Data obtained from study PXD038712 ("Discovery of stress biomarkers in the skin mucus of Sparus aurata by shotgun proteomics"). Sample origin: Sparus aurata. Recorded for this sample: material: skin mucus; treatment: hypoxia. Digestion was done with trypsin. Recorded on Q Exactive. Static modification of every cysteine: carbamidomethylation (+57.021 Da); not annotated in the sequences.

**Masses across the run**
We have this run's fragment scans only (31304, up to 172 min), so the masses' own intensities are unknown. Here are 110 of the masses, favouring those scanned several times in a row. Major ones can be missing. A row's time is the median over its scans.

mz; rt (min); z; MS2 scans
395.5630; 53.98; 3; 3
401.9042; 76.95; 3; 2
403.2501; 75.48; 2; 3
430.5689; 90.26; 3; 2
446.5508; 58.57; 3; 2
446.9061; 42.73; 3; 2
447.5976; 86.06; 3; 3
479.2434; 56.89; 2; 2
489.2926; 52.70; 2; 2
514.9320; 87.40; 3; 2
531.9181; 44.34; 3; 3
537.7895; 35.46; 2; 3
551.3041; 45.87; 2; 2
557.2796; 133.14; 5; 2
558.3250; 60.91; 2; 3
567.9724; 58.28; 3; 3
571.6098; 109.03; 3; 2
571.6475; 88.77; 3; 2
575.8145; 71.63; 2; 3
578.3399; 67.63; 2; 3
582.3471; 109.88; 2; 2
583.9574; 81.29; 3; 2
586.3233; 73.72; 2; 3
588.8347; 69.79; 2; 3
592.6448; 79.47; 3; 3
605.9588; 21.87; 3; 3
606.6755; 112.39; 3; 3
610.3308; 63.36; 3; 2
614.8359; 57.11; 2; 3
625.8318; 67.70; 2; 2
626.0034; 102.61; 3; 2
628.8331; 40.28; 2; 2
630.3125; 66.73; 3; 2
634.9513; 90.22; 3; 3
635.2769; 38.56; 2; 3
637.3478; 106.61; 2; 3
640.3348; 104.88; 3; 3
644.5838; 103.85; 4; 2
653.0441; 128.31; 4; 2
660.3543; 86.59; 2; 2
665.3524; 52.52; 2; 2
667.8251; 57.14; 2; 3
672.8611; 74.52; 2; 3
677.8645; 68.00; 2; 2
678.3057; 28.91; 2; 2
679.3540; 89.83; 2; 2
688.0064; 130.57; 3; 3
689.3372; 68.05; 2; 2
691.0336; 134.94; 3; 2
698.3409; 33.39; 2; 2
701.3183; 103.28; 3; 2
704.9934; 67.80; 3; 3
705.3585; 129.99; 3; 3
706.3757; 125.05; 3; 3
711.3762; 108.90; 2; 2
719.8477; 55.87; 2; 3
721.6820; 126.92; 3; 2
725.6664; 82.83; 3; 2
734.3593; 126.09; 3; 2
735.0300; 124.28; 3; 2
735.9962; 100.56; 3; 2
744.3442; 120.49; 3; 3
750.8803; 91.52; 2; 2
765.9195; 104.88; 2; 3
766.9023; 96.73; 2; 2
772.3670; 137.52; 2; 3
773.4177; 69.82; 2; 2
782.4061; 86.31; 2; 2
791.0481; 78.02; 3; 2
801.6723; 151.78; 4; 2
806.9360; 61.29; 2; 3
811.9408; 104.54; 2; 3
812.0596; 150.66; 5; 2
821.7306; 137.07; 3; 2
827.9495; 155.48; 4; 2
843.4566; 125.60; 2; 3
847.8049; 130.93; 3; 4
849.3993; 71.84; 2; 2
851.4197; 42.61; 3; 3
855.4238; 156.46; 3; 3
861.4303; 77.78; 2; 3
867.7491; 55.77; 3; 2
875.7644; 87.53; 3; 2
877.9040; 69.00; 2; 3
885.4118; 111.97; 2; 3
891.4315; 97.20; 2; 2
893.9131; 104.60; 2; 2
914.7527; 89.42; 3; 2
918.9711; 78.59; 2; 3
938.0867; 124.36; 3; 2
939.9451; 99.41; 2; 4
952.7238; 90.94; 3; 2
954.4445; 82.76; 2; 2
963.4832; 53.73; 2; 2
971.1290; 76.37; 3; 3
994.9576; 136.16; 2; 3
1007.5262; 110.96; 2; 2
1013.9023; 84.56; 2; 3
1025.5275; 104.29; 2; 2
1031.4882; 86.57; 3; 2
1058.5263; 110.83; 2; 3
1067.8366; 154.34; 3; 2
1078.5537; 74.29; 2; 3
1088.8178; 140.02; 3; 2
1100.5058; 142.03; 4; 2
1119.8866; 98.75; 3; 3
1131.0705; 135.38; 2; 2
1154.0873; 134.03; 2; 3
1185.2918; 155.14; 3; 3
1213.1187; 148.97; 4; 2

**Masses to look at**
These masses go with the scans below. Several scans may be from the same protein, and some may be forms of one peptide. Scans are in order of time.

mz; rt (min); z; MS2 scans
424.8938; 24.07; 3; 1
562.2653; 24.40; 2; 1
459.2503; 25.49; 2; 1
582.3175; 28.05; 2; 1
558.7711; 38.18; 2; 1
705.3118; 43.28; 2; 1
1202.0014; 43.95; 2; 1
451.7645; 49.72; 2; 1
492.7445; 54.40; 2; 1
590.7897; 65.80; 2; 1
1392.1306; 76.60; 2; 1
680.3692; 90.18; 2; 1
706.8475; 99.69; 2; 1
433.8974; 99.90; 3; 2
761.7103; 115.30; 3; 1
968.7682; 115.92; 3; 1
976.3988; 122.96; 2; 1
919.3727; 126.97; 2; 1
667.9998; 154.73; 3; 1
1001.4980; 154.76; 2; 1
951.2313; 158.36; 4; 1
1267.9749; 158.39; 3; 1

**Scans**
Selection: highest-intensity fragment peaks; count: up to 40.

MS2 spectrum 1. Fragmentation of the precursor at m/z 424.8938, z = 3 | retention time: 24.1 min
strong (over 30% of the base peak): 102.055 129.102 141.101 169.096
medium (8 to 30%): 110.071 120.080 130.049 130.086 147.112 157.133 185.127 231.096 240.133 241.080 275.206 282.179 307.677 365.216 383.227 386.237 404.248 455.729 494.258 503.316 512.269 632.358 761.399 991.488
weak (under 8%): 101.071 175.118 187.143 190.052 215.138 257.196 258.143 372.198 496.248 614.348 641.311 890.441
Annotation: 147.112 is y1 +K, 275.206 is y2 +K, 404.248 is y3 +E, 503.316 is y4 +V, 632.358 is y5 +E, 761.399 is y6 +E, 890.441 is y7 +E, 991.488 is y8 +T, 496.248 is y8(2+), 169.096 is b2 +PA, 282.179 is b3 +L, 383.227 is b4 +T, 512.269 is b5 +E, 641.311 is b6 +E, 129.102 is y1-H2O, 130.086 is y1-NH3, 257.196 is y2-H2O, 386.237 is y3-H2O, 614.348 is y5-H2O, 307.677 is y5-H2O(2+), 372.198 is y6-H2O(2+), 365.216 is b4-H2O, 494.258 is b5-H2O, 141.101 is a2, 157.133 is int(AL-CO), 185.127 is int(AL), 187.143 is int(LT-CO), 215.138 is int(LT), 231.096 is int(TE), 240.133 is int(EK-H2O), 258.143 is int(EK), 102.055 is imm E
Sequence: PALTEEEVEKK
How sure: confident, 99%
Source protein: Eukaryotic translation initiation factor 4 gamma, 1a (EIF4G1, A0A671UT41)

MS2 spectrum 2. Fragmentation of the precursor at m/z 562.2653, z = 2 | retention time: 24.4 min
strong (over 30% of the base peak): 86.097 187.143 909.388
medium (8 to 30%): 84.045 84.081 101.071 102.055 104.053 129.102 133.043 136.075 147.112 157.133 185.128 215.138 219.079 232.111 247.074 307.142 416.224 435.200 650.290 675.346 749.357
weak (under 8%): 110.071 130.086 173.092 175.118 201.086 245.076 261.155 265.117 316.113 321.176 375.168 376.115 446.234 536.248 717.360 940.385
Annotation: 147.112 is y1 +K, 307.142 is y2 +C, 435.200 is y4 +GA, 536.248 is y5 +T, 650.290 is y6 +N, 749.357 is y7 +V, 909.388 is y8 +C, 215.138 is b2 +TI, 375.168 is b3 +C, 129.102 is y1-H2O, 130.086 is y1-NH3, 187.143 is a2, 84.081 is imm K-NH3, 86.097 is imm L/I, 133.043 is imm C(cam)
Sequence: TICVNTGACK
How sure: confident, 99%
Source protein: NK-lysin (LOC115597422, A0A671U0E6)

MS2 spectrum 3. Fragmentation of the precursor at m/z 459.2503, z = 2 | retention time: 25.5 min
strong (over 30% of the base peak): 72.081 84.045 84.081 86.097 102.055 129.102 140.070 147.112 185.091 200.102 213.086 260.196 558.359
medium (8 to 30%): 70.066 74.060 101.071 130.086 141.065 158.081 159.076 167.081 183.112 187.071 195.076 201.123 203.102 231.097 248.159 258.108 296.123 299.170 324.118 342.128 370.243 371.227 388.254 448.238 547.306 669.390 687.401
Annotation: 147.112 is y1 +K, 248.159 is y2 +T, 448.238 is y4 +AE, 547.306 is y5 +V, 187.071 is b2 +AD, 258.108 is b3 +A, 129.102 is y1-H2O, 130.086 is y1-NH3, 159.076 is a2, 72.081 is imm V, 74.060 is imm T, 84.045 is imm E-H2O, 84.081 is imm K-NH3, 86.097 is imm L/I, 102.055 is imm E
Sequence: ADALVAETK
How sure: fairly confident, 95%
Source protein: PYD and CARD domain containing (LOC115567534, A0A671Y314)

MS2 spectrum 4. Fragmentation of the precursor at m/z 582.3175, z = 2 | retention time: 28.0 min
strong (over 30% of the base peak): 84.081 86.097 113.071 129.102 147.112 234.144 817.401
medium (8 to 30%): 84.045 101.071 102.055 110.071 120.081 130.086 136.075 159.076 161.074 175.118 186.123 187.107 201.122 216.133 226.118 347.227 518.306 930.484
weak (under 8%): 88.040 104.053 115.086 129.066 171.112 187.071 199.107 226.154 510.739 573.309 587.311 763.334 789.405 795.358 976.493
Annotation: 147.112 is y1 +K, 234.144 is y2 +S, 347.227 is y3 +L, 587.311 is b5, 817.401 is b7 +TE, 930.484 is b8 +L, 129.102 is y1-H2O, 130.086 is y1-NH3, 216.133 is y2-H2O, 789.405 is a7, 573.309 is precursor-H2O(2+), 84.045 is imm E-H2O, 84.081 is imm K-NH3, 86.097 is imm L/I, 102.055 is imm E
Sequence: RTSLETELSK
How sure: fairly confident, 90%
Source protein: Rho GTPase activating protein 45 (ARHGAP45, A0A671U2R3)

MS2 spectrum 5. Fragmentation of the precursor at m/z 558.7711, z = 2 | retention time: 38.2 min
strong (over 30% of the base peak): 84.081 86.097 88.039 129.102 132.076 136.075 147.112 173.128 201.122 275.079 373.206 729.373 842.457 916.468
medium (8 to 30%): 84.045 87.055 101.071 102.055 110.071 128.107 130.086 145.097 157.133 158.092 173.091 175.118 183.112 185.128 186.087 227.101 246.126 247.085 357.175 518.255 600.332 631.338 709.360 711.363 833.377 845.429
Annotation: 147.112 is y1 +K, 373.206 is y3 +PE, 600.332 is y5 +NL, 729.373 is y6 +E, 842.457 is y7 +L, 275.079 is b2 +NC, 129.102 is y1-H2O, 130.086 is y1-NH3, 711.363 is y6-H2O, 87.055 is a1, 247.085 is a2, 227.101 is int(PE), 357.175 is int(LEN), 84.045 is imm E-H2O, 84.081 is imm K-NH3, 86.097 is imm L/I, 102.055 is imm E
Sequence: NCLENLPEK
How sure: confident, 99%
Source protein: PYD and CARD domain containing (LOC115567534, A0A671Y314)

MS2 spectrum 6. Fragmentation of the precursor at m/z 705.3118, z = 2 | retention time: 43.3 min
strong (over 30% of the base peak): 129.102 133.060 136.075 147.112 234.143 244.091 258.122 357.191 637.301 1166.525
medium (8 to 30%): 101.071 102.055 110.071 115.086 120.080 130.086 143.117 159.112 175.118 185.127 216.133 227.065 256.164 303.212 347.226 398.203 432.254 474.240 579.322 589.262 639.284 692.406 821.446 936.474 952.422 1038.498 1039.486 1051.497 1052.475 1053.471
Annotation: 147.112 is y1 +K, 303.212 is y2 +R, 432.254 is y3 +E, 579.322 is y4 +F, 692.406 is y5 +I, 821.446 is y6 +E, 936.474 is y7 +D, 1051.497 is y8 +D, 1166.525 is y9 +D, 244.091 is b2 +DQ, 129.102 is y1-H2O, 130.086 is y1-NH3, 639.284 is y10-NH3(2+), 227.065 is b2-NH3, 101.071 is imm Q, 102.055 is imm E, 120.080 is imm F
Sequence: DQDDDEIFERK
How sure: confident, 99%
Source protein: Eukaryotic translation initiation factor 4 gamma, 1a (EIF4G1, A0A671UT41)

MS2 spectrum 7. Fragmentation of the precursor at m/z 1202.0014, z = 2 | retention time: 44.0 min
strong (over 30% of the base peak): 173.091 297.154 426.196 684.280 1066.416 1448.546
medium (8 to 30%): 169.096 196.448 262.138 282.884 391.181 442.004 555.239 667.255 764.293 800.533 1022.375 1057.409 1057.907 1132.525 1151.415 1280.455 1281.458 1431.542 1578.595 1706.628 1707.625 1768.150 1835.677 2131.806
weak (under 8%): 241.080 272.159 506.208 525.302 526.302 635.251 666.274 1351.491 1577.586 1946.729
Annotation: 262.138 is y2 +DK, 391.181 is y3 +E, 506.208 is y4 +D, 635.251 is y5 +E, 764.293 is y6 +E, 1022.375 is y8 +EE, 1151.415 is y9 +E, 1280.455 is y10 +E, 1351.491 is y11 +A, 1448.546 is y12 +P, 1577.586 is y13 +E, 1706.628 is y14 +E, 1835.677 is y15 +E, 2131.806 is y18 +PAQ, 1066.416 is y18(2+), 173.091 is b2 +TA, 272.159 is b3 +V, 1057.409 is y18-H2O(2+), 1057.907 is y18-NH3(2+), 169.096 is int(PA), 297.154 is int(PAQ), 426.196 is int(PAQE), 555.239 is int(PAQEE), 684.280 is int(PAQEEE), 1281.458 is y10 iso1, 1707.625 is y14 iso1
Sequence: TAVPAQEEEPAEEEEEEDEDK
How sure: confident, 99%
Source protein: Eukaryotic translation initiation factor 4 gamma, 1a (EIF4G1, A0A671UT41)

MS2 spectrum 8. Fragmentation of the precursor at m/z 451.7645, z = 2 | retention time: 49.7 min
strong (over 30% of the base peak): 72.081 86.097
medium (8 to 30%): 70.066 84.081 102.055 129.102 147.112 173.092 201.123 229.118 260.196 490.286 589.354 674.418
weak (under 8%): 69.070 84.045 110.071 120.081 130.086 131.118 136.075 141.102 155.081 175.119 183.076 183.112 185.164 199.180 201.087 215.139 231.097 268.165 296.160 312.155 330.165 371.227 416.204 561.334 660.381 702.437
Annotation: 147.112 is y1 +K, 260.196 is y2 +L, 490.286 is y4 +TE, 589.354 is y5 +V, 702.437 is y6 +L, 201.087 is b2 +EA, 129.102 is y1-H2O, 130.086 is y1-NH3, 371.227 is y3-H2O, 183.076 is b2-H2O, 296.160 is b3-H2O, 102.055 is a1, 173.092 is a2, 183.112 is int(VT-H2O), 201.123 is int(VT), 231.097 is int(TE), 312.155 is int(VTE-H2O), 330.165 is int(VTE), 72.081 is imm V, 84.045 is imm E-H2O, 84.081 is imm K-NH3, 86.097 is imm L/I
Sequence: EALVTELK
How sure: confident, 99%
Source protein: Glutathione S-transferase rho (LOC115578778, A0A671U187)

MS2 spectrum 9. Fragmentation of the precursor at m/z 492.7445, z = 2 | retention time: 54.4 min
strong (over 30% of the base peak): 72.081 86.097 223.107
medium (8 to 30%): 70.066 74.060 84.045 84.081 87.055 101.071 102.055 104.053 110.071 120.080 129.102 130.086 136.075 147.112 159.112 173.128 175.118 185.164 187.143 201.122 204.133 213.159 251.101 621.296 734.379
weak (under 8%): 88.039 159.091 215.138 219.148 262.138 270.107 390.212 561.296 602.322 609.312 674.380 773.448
Annotation: 147.112 is y1 +K, 204.133 is y2 +G, 390.212 is y3 +W, 621.296 is y6 +SGS, 734.379 is y7 +I, 251.101 is b2 +SY, 129.102 is y1-H2O, 130.086 is y1-NH3, 223.107 is a2, 173.128 is int(IS-CO), 201.122 is int(IS), 84.081 is imm K-NH3, 86.097 is imm L/I, 136.075 is imm Y, 159.091 is imm W
Sequence: SYISGSWGK
How sure: confident, 99%
Source protein: Olfactomedin-like (LOC115586035, A0A671WGU0)

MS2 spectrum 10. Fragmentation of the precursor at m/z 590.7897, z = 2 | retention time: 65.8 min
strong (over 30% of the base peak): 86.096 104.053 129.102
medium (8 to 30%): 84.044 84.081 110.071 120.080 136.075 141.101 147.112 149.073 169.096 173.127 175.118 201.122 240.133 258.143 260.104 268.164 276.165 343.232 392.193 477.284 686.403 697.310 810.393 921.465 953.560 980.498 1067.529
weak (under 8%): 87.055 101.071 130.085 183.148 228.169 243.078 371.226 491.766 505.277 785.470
Annotation: 147.112 is y1 +K, 392.193 is y3 +NM, 505.277 is y4 +I, 921.465 is y8, 260.104 is b2 +MQ, 129.102 is y1-H2O, 130.085 is y1-NH3, 243.078 is b2-NH3, 84.044 is imm Q-NH3, 84.081 is imm K-NH3, 86.096 is imm L/I, 87.055 is imm N, 101.071 is imm Q, 104.053 is imm M
Sequence: MQTSDIINMK
How sure: fairly confident, 90%
Source protein: Olfactomedin-like (LOC115586035, A0A671WGU0)
Probable co-eluting peptide: ISGLIYEETR, charge 2, m/z 590.81; its peaks: 175.118 is y1, 201.122 is b2, 258.143 is b3, 276.165 is y2, 371.226 is b4, 697.310 is y5, 810.393 is y6, 980.498 is y8, 1067.529 is y9

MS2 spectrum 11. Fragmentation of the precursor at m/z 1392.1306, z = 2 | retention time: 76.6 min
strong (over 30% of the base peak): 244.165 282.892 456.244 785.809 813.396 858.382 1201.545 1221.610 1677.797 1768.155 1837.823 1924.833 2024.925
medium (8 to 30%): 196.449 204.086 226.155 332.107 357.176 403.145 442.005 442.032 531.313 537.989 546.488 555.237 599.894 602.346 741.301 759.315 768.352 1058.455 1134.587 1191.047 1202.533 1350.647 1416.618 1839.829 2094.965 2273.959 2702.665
Annotation: 244.165 is y2 +PK, 531.313 is y5 +TSV, 602.346 is y6 +A, 1134.587 is y11, 1221.610 is y12 +S, 1350.647 is y13 +E, 1677.797 is y16 +PTE, 1837.823 is y17 +C, 2094.965 is y20 +AVS, 332.107 is b3 +SED, 403.145 is b4 +A, 759.315 is b8, 858.382 is b9 +V, 226.155 is y2-H2O, 741.301 is b8-H2O, 357.176 is int(APST), 456.244 is int(PSTAV)
Sequence: SEDAPSTAVSCPTEESTTMQAATSVPK picked at isotope +1
How sure: confident, 99%
Source protein: Eukaryotic translation initiation factor 4 gamma, 1a (EIF4G1, A0A671UT41)

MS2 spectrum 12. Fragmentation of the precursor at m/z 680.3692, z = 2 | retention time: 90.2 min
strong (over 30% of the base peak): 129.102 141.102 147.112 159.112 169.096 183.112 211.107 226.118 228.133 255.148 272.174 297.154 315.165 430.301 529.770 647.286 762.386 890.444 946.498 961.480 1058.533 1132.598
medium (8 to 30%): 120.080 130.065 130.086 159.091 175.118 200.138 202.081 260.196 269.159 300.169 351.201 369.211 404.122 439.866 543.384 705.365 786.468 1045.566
Annotation: 147.112 is y1 +K, 260.196 is y2 +L, 430.301 is y4 +GL, 543.384 is y5 +I, 786.468 is y7 +NE, 946.498 is y8 +C, 1045.566 is y9 +V, 1132.598 is y10 +S, 228.133 is b2 +LN, 315.165 is b3 +S, 129.102 is y1-H2O, 130.086 is y1-NH3, 211.107 is b2-NH3, 297.154 is b3-H2O, 200.138 is a2, 404.122 is int(CNE)
Sequence: LNSVCNEIGLLK
How sure: confident, 99%
Source protein: NK-lysin (LOC115597422, A0A671U0E6)
Probable co-eluting peptide: WLPAGAGPQAFSR, charge 2, m/z 679.35; its peaks: 175.118 is y1, 300.169 is b2, 705.365 is y6, 762.386 is y7, 890.444 is y9, 961.480 is y10, 1058.533 is y11

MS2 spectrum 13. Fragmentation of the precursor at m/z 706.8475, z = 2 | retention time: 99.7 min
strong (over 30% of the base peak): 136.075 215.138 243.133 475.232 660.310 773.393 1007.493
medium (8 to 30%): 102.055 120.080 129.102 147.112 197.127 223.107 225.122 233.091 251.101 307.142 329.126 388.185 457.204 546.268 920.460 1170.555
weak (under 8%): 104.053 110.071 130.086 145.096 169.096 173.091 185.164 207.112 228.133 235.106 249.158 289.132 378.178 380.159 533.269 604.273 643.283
Annotation: 147.112 is y1 +K, 307.142 is y2 +C, 378.178 is y3 +A, 475.232 is y4 +P, 546.268 is y5 +A, 660.310 is y6 +N, 773.393 is y7 +L, 920.460 is y8 +F, 1007.493 is y9 +S, 1170.555 is y10 +Y, 243.133 is b2 +EL, 129.102 is y1-H2O, 130.086 is y1-NH3, 289.132 is y2-H2O, 643.283 is y6-NH3, 225.122 is b2-H2O, 388.185 is b3-H2O, 102.055 is a1, 215.138 is a2, 169.096 is int(AP), 207.112 is int(SF-CO), 223.107 is int(YS-CO), 228.133 is int(LN), 233.091 is int(YS-H2O), 235.106 is int(SF), 251.101 is int(YS), 329.126 is int(PAC), 120.080 is imm F, 136.075 is imm Y
Sequence: ELYSFLNAPACK
How sure: confident, 99%
Source protein: PYD and CARD domain containing (LOC115567534, A0A671Y314)

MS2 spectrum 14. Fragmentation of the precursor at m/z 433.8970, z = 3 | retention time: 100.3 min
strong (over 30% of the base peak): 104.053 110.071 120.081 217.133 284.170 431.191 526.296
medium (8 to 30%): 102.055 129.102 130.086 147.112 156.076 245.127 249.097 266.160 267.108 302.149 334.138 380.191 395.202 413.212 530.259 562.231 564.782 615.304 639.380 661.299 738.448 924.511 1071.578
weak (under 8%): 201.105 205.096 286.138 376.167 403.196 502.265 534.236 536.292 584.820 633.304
Annotation: 147.112 is y1 +K, 284.170 is y2 +H, 413.212 is y3 +E, 526.296 is y4 +L, 639.380 is y5 +L, 738.448 is y6 +V, 924.511 is y8 +GE, 1071.578 is y9 +F, 536.292 is y9(2+), 584.820 is y10(2+) +P, 376.167 is b3 +MPF, 562.231 is b5 +GE, 661.299 is b6 +V, 129.102 is y1-H2O, 130.086 is y1-NH3, 266.160 is y2-H2O, 395.202 is y3-H2O, 201.105 is a2, 534.236 is a5, 633.304 is a6, 205.096 is int(FG), 217.133 is int(PF-CO), 245.127 is int(PF), 249.097 is int(EH-H2O), 267.108 is int(EH), 286.138 is int(GEV), 302.149 is int(PFG), 334.138 is int(FGE), 380.191 is int(LEH), 431.191 is int(PFGE), 530.259 is int(PFGEV), 102.055 is imm E, 104.053 is imm M, 110.071 is imm H, 120.081 is imm F
Sequence: MPFGEVLLEHK
How sure: confident, 99%
Source protein: Actin-related protein 2/3 complex subunit (zgc:86896, A0A671UDP1)

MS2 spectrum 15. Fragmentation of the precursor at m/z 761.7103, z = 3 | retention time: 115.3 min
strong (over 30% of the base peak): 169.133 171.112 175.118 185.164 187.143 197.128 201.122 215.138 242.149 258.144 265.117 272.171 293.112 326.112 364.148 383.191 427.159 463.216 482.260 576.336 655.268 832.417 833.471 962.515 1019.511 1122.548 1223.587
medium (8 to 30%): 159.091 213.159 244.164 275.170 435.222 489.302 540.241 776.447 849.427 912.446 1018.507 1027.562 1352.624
Annotation: 275.170 is y2 +QK, 489.302 is y4 +TL, 576.336 is y5 +S, 776.447 is y7 +SL, 833.471 is y8 +G, 962.515 is y9 +E, 1122.548 is y10 +C, 1223.587 is y11 +T, 1352.624 is y12 +E, 293.112 is b2 +YE, 364.148 is b3 +A, 463.216 is b4 +V, 832.417 is b7 +LQQ, 258.144 is y2-NH3, 265.117 is a2, 435.222 is a4, 171.112 is int(AV), 185.164 is int(VL-CO), 187.143 is int(TL-CO), 197.128 is int(TL-H2O), 201.122 is int(SL), 213.159 is int(VL), 215.138 is int(TL), 242.149 is int(LQ)
Sequence: YEAVLQQVETCEGSLSTLQK
How sure: confident, 99%
Source protein: Olfactomedin-like (LOC115586035, A0A671WGU0)

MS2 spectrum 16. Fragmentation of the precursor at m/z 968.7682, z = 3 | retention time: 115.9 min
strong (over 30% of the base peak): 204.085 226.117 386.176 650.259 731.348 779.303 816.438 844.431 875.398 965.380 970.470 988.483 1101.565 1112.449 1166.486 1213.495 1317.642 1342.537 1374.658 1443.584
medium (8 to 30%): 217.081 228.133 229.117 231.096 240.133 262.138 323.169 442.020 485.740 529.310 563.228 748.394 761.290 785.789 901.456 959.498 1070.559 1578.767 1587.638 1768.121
Annotation: 262.138 is y2 +DK, 563.228 is y5 +GDE, 650.259 is y6 +S, 779.303 is y7 +E, 965.380 is y8 +W, 1112.449 is y9 +F, 1213.495 is y10 +T, 1342.537 is y11 +E, 1443.584 is y12 +T, 1587.638 is y14 +GS, 731.348 is b7, 844.431 is b8 +I, 901.456 is b9 +G, 988.483 is b10 +S, 1101.565 is b11 +L, 1317.642 is b13 +TD, 1374.658 is b14 +G, 761.290 is y7-H2O, 485.740 is b10-H2O(2+), 816.438 is a8, 217.081 is int(TD), 231.096 is int(TE)
Sequence: TSSRPAMIGSLTDGSTETFWESGDEDK
How sure: confident, 99%
Source protein: E3 ubiquitin-protein ligase MYCBP2 (MYCBP2, A0A671UVU0)

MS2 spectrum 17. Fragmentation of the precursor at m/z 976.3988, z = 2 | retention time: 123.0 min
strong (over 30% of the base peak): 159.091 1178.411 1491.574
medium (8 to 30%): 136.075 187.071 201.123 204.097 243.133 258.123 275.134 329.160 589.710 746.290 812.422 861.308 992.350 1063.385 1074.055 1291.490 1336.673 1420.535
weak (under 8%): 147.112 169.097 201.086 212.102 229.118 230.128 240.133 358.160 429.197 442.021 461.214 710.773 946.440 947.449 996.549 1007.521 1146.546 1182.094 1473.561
Annotation: 204.097 is y2 +AN, 275.134 is y3 +A, 461.214 is y4 +W, 861.308 is b7, 992.350 is b8 +M, 1063.385 is b9 +A, 1178.411 is b10 +D, 589.710 is b10(2+), 1291.490 is b11 +L, 1420.535 is b12 +E, 710.773 is b12(2+), 1491.574 is b13 +A, 187.071 is y2-NH3, 240.133 is b2-H2O, 1473.561 is b13-H2O, 201.086 is int(EA), 201.123 is int(DL-CO), 229.118 is int(DL), 230.128 is int(AW-CO), 243.133 is int(LE), 258.123 is int(AW), 329.160 is int(AWA), 358.160 is int(DLE), 429.197 is int(ADLE), 159.091 is imm W
Sequence: KEEDEDDMADLEAWAAN
How sure: confident, 99%
Source protein: Charged multivesicular body protein 4c-like (chmp4ba, A0A671UQ97)

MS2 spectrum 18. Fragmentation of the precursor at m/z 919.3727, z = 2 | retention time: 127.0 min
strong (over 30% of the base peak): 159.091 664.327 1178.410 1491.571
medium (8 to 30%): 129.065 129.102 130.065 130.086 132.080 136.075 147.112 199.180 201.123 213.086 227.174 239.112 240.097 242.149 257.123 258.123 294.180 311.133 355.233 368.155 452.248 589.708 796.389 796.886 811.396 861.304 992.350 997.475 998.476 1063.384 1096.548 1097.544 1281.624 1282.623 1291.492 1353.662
Compared with scan 17, this peptide measures about 114.05 Da lighter. The peaks in common include that scan's b7, b8, b9, b10, b10(2+), b11 and b13.
Annotation: 861.304 is b7, 992.350 is b8 +M, 1063.384 is b9 +A, 1178.410 is b10 +D, 589.708 is b10(2+), 1291.492 is b11 +L, 1491.571 is b13 +EA, 159.091 is imm W
Sequence: KEEDEDDMADLEAWAA
How sure: fairly confident, 90%
Source protein: Charged multivesicular body protein 4c-like (chmp4ba, A0A671UQ97)

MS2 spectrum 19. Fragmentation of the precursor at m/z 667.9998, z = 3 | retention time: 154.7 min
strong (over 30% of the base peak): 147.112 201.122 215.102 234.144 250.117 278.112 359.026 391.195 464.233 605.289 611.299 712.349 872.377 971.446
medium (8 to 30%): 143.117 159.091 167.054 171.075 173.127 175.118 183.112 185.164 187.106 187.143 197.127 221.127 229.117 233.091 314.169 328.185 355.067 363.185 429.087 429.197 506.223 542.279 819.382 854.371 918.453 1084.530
Annotation: 147.112 is y1 +K, 234.144 is y2 +S, 363.185 is y3 +E, 464.233 is y4 +T, 611.299 is y5 +F, 712.349 is y6 +T, 872.377 is y7 +C, 971.446 is y8 +V, 1084.530 is y9 +L, 278.112 is b2 +NY, 391.195 is b3 +L, 506.223 is b4 +D, 605.289 is b5 +V, 819.382 is b7 +VD, 918.453 is b8 +V, 854.371 is y7-H2O, 250.117 is a2, 187.106 is int(DV-CO), 201.122 is int(LD-CO), 215.102 is int(DV), 229.117 is int(LD), 314.169 is int(DVV), 328.185 is int(LDV), 429.197 is int(DVVD)
Sequence: NYLDVVDVLVCTFTESK
How sure: confident, 99%
Source protein: Pyrin domain-containing protein (A0A671VE10)

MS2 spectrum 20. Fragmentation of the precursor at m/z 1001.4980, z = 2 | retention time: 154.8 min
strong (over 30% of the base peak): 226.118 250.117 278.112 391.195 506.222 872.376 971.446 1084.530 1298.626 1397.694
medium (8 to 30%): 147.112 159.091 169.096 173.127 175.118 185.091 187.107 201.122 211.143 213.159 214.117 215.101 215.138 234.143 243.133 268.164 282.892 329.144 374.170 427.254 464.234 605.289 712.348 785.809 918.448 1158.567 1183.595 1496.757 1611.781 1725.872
Same neutral mass as scan 19, in a different charge state and at about the same time. Shared peaks include that scan's b8, y1, y2, y4, y6, y7, y8 and y9.
Annotation: 147.112 is y1 +K, 234.143 is y2 +S, 464.234 is y4 +TE, 712.348 is y6 +TF, 872.376 is y7 +C, 971.446 is y8 +V, 1084.530 is y9 +L, 1183.595 is y10 +V, 1298.626 is y11 +D, 1397.694 is y12 +V, 1496.757 is y13 +V, 1611.781 is y14 +D, 278.112 is b2 +NY, 391.195 is b3 +L, 506.222 is b4 +D, 605.289 is b5 +V, 918.448 is b8 +VDV, 374.170 is b3-NH3, 250.117 is a2, 187.107 is int(DV-CO), 213.159 is int(VL), 215.101 is int(DV), 427.254 is int(LDVV)
Sequence: NYLDVVDVLVCTFTESK
How sure: confident, 99%
Source protein: Pyrin domain-containing protein (A0A671VE10)

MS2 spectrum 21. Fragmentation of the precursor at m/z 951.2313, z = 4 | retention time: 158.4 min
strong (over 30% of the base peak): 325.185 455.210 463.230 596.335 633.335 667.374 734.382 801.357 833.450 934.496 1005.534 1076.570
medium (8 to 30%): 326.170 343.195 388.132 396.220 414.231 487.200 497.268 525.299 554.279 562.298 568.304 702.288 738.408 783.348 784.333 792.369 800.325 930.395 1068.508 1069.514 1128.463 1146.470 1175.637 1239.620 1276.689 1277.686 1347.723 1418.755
Annotation: 463.230 is y4, 562.298 is y5 +V, 633.335 is y6 +A, 734.382 is y7 +T, 833.450 is y8 +V, 934.496 is y9 +T, 1005.534 is y10 +A, 1076.570 is y11 +A, 1175.637 is y12 +V, 1276.689 is y13 +T, 1347.723 is y14 +A, 1418.755 is y15 +A, 388.132 is b3 +EEE, 487.200 is b4 +V, 702.288 is b6 +TN, 801.357 is b7 +V, 930.395 is b8 +E, 1146.470 is b10 +SE, 783.348 is b7-H2O, 784.333 is b7-NH3, 1128.463 is b10-H2O, 326.170 is int(PEV), 343.195 is int(VAAT), 414.231 is int(VTNV), 455.210 is int(EPEV), 554.279 is int(PEVEV), 1277.686 is y13 iso1
Sequence: EEEVTNVESEPEVEVAATVAATVAATVAATVTAVNMAK
How sure: fairly confident, 90%
Source protein: Eukaryotic translation initiation factor 4 gamma, 1a (EIF4G1, A0A671UT41)

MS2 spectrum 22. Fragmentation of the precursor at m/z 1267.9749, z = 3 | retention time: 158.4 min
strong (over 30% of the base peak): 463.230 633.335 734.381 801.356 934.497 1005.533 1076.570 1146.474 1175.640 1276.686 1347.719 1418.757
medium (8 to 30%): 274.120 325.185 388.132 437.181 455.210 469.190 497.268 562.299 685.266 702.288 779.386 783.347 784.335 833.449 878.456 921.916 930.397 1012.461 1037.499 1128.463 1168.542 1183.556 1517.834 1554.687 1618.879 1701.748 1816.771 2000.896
The same neutral mass as scan 21, at another charge and at about the same time. Shared peaks include that scan's y8, y9, y10, y11, y12, y13, y14 and y15.
Annotation: 463.230 is y4, 562.299 is y5 +V, 633.335 is y6 +A, 734.381 is y7 +T, 833.449 is y8 +V, 934.497 is y9 +T, 1005.533 is y10 +A, 1076.570 is y11 +A, 1175.640 is y12 +V, 1276.686 is y13 +T, 1347.719 is y14 +A, 1418.757 is y15 +A, 1517.834 is y16 +V, 1618.879 is y17 +T, 388.132 is b3 +EEE, 702.288 is b6 +VTN, 801.356 is b7 +V, 930.397 is b8 +E, 1146.474 is b10 +SE, 469.190 is b4-H2O, 685.266 is b6-NH3, 783.347 is b7-H2O, 784.335 is b7-NH3, 1128.463 is b10-H2O, 455.210 is int(EPEV)
Sequence: EEEVTNVESEPEVEVAATVAATVAATVAATVTAVNMAK
How sure: confident, 99%
Source protein: Eukaryotic translation initiation factor 4 gamma, 1a (EIF4G1, A0A671UT41)
Probable co-eluting peptide: LCYVALDFEQEMGTAASSSSLEK, charge 2, m/z 1268.58; its peaks: 274.120 is b2, 437.181 is b3, 1037.499 is y11, 1168.542 is y12, 1554.687 is y15, 1701.748 is y16, 1816.771 is y17, 2000.896 is y19

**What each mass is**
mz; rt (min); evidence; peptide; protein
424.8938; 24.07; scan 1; PALTEEEVEKK; EIF4G1
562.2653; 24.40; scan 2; TICVNTGACK; NK-lysin (A0A671U0E6)
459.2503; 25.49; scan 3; ADALVAETK; PYD and CARD domain containing (A0A671Y314)
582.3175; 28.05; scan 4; RTSLETELSK; ARHGAP45
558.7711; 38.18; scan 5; NCLENLPEK; PYD and CARD domain containing (A0A671Y314)
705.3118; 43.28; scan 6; DQDDDEIFERK; EIF4G1
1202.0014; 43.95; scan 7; TAVPAQEEEPAEEEEEEDEDK; EIF4G1
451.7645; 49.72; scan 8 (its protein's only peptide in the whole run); EALVTELK; Glutathione S-transferase rho (A0A671U187) (rests on one peptide)
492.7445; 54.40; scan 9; SYISGSWGK; Olfactomedin-like (A0A671WGU0)
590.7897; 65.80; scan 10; MQTSDIINMK; Olfactomedin-like (A0A671WGU0)
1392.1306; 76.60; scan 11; SEDAPSTAVSCPTEESTTMQAATSVPK picked at isotope +1; EIF4G1
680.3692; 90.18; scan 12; LNSVCNEIGLLK; NK-lysin (A0A671U0E6)
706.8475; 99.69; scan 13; ELYSFLNAPACK; PYD and CARD domain containing (A0A671Y314)
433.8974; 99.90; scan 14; MPFGEVLLEHK; Actin-related protein 2/3 complex subunit (A0A671UDP1)
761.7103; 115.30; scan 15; YEAVLQQVETCEGSLSTLQK; Olfactomedin-like (A0A671WGU0)
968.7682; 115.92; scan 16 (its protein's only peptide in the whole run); TSSRPAMIGSLTDGSTETFWESGDEDK; MYCBP2 (rests on one peptide)
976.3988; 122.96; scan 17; KEEDEDDMADLEAWAAN; chmp4ba
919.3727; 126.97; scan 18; KEEDEDDMADLEAWAA; chmp4ba
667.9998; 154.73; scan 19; NYLDVVDVLVCTFTESK; Pyrin domain-containing protein (A0A671VE10)
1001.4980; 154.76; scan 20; NYLDVVDVLVCTFTESK; Pyrin domain-containing protein (A0A671VE10)
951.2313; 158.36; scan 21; EEEVTNVESEPEVEVAATVAATVAATVAATVTAVNMAK; EIF4G1
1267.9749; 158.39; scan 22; EEEVTNVESEPEVEVAATVAATVAATVAATVTAVNMAK; EIF4G1

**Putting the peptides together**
- Scans 1, 6, 7, 11, 21 and 22: 5 peptides of Eukaryotic translation initiation factor 4 gamma, 1a (EIF4G1, A0A671UT41). These scans cover residues 450-487, 592-612, 624-650, 982-992 and 1424-1434 of its 1791 residues.
- Scans 2 and 12: 2 peptides of NK-lysin (LOC115597422, A0A671U0E6). These scans cover residues 77-88 and 114-123 of its 147 residues.
- Scans 3, 5 and 13: 3 peptides of PYD and CARD domain containing (LOC115567534, A0A671Y314). These scans cover residues 12-20, 78-86 and 164-175 of its 197 residues.
- Scans 9, 10 and 15: 3 peptides of Olfactomedin-like (LOC115586035, A0A671WGU0). These scans cover residues 48-67, 150-159 and 211-219 of its 465 residues.
- Scans 17 and 18: 2 peptides of Charged multivesicular body protein 4c-like (chmp4ba, A0A671UQ97). These scans cover residues 204-220 of its 220 residues.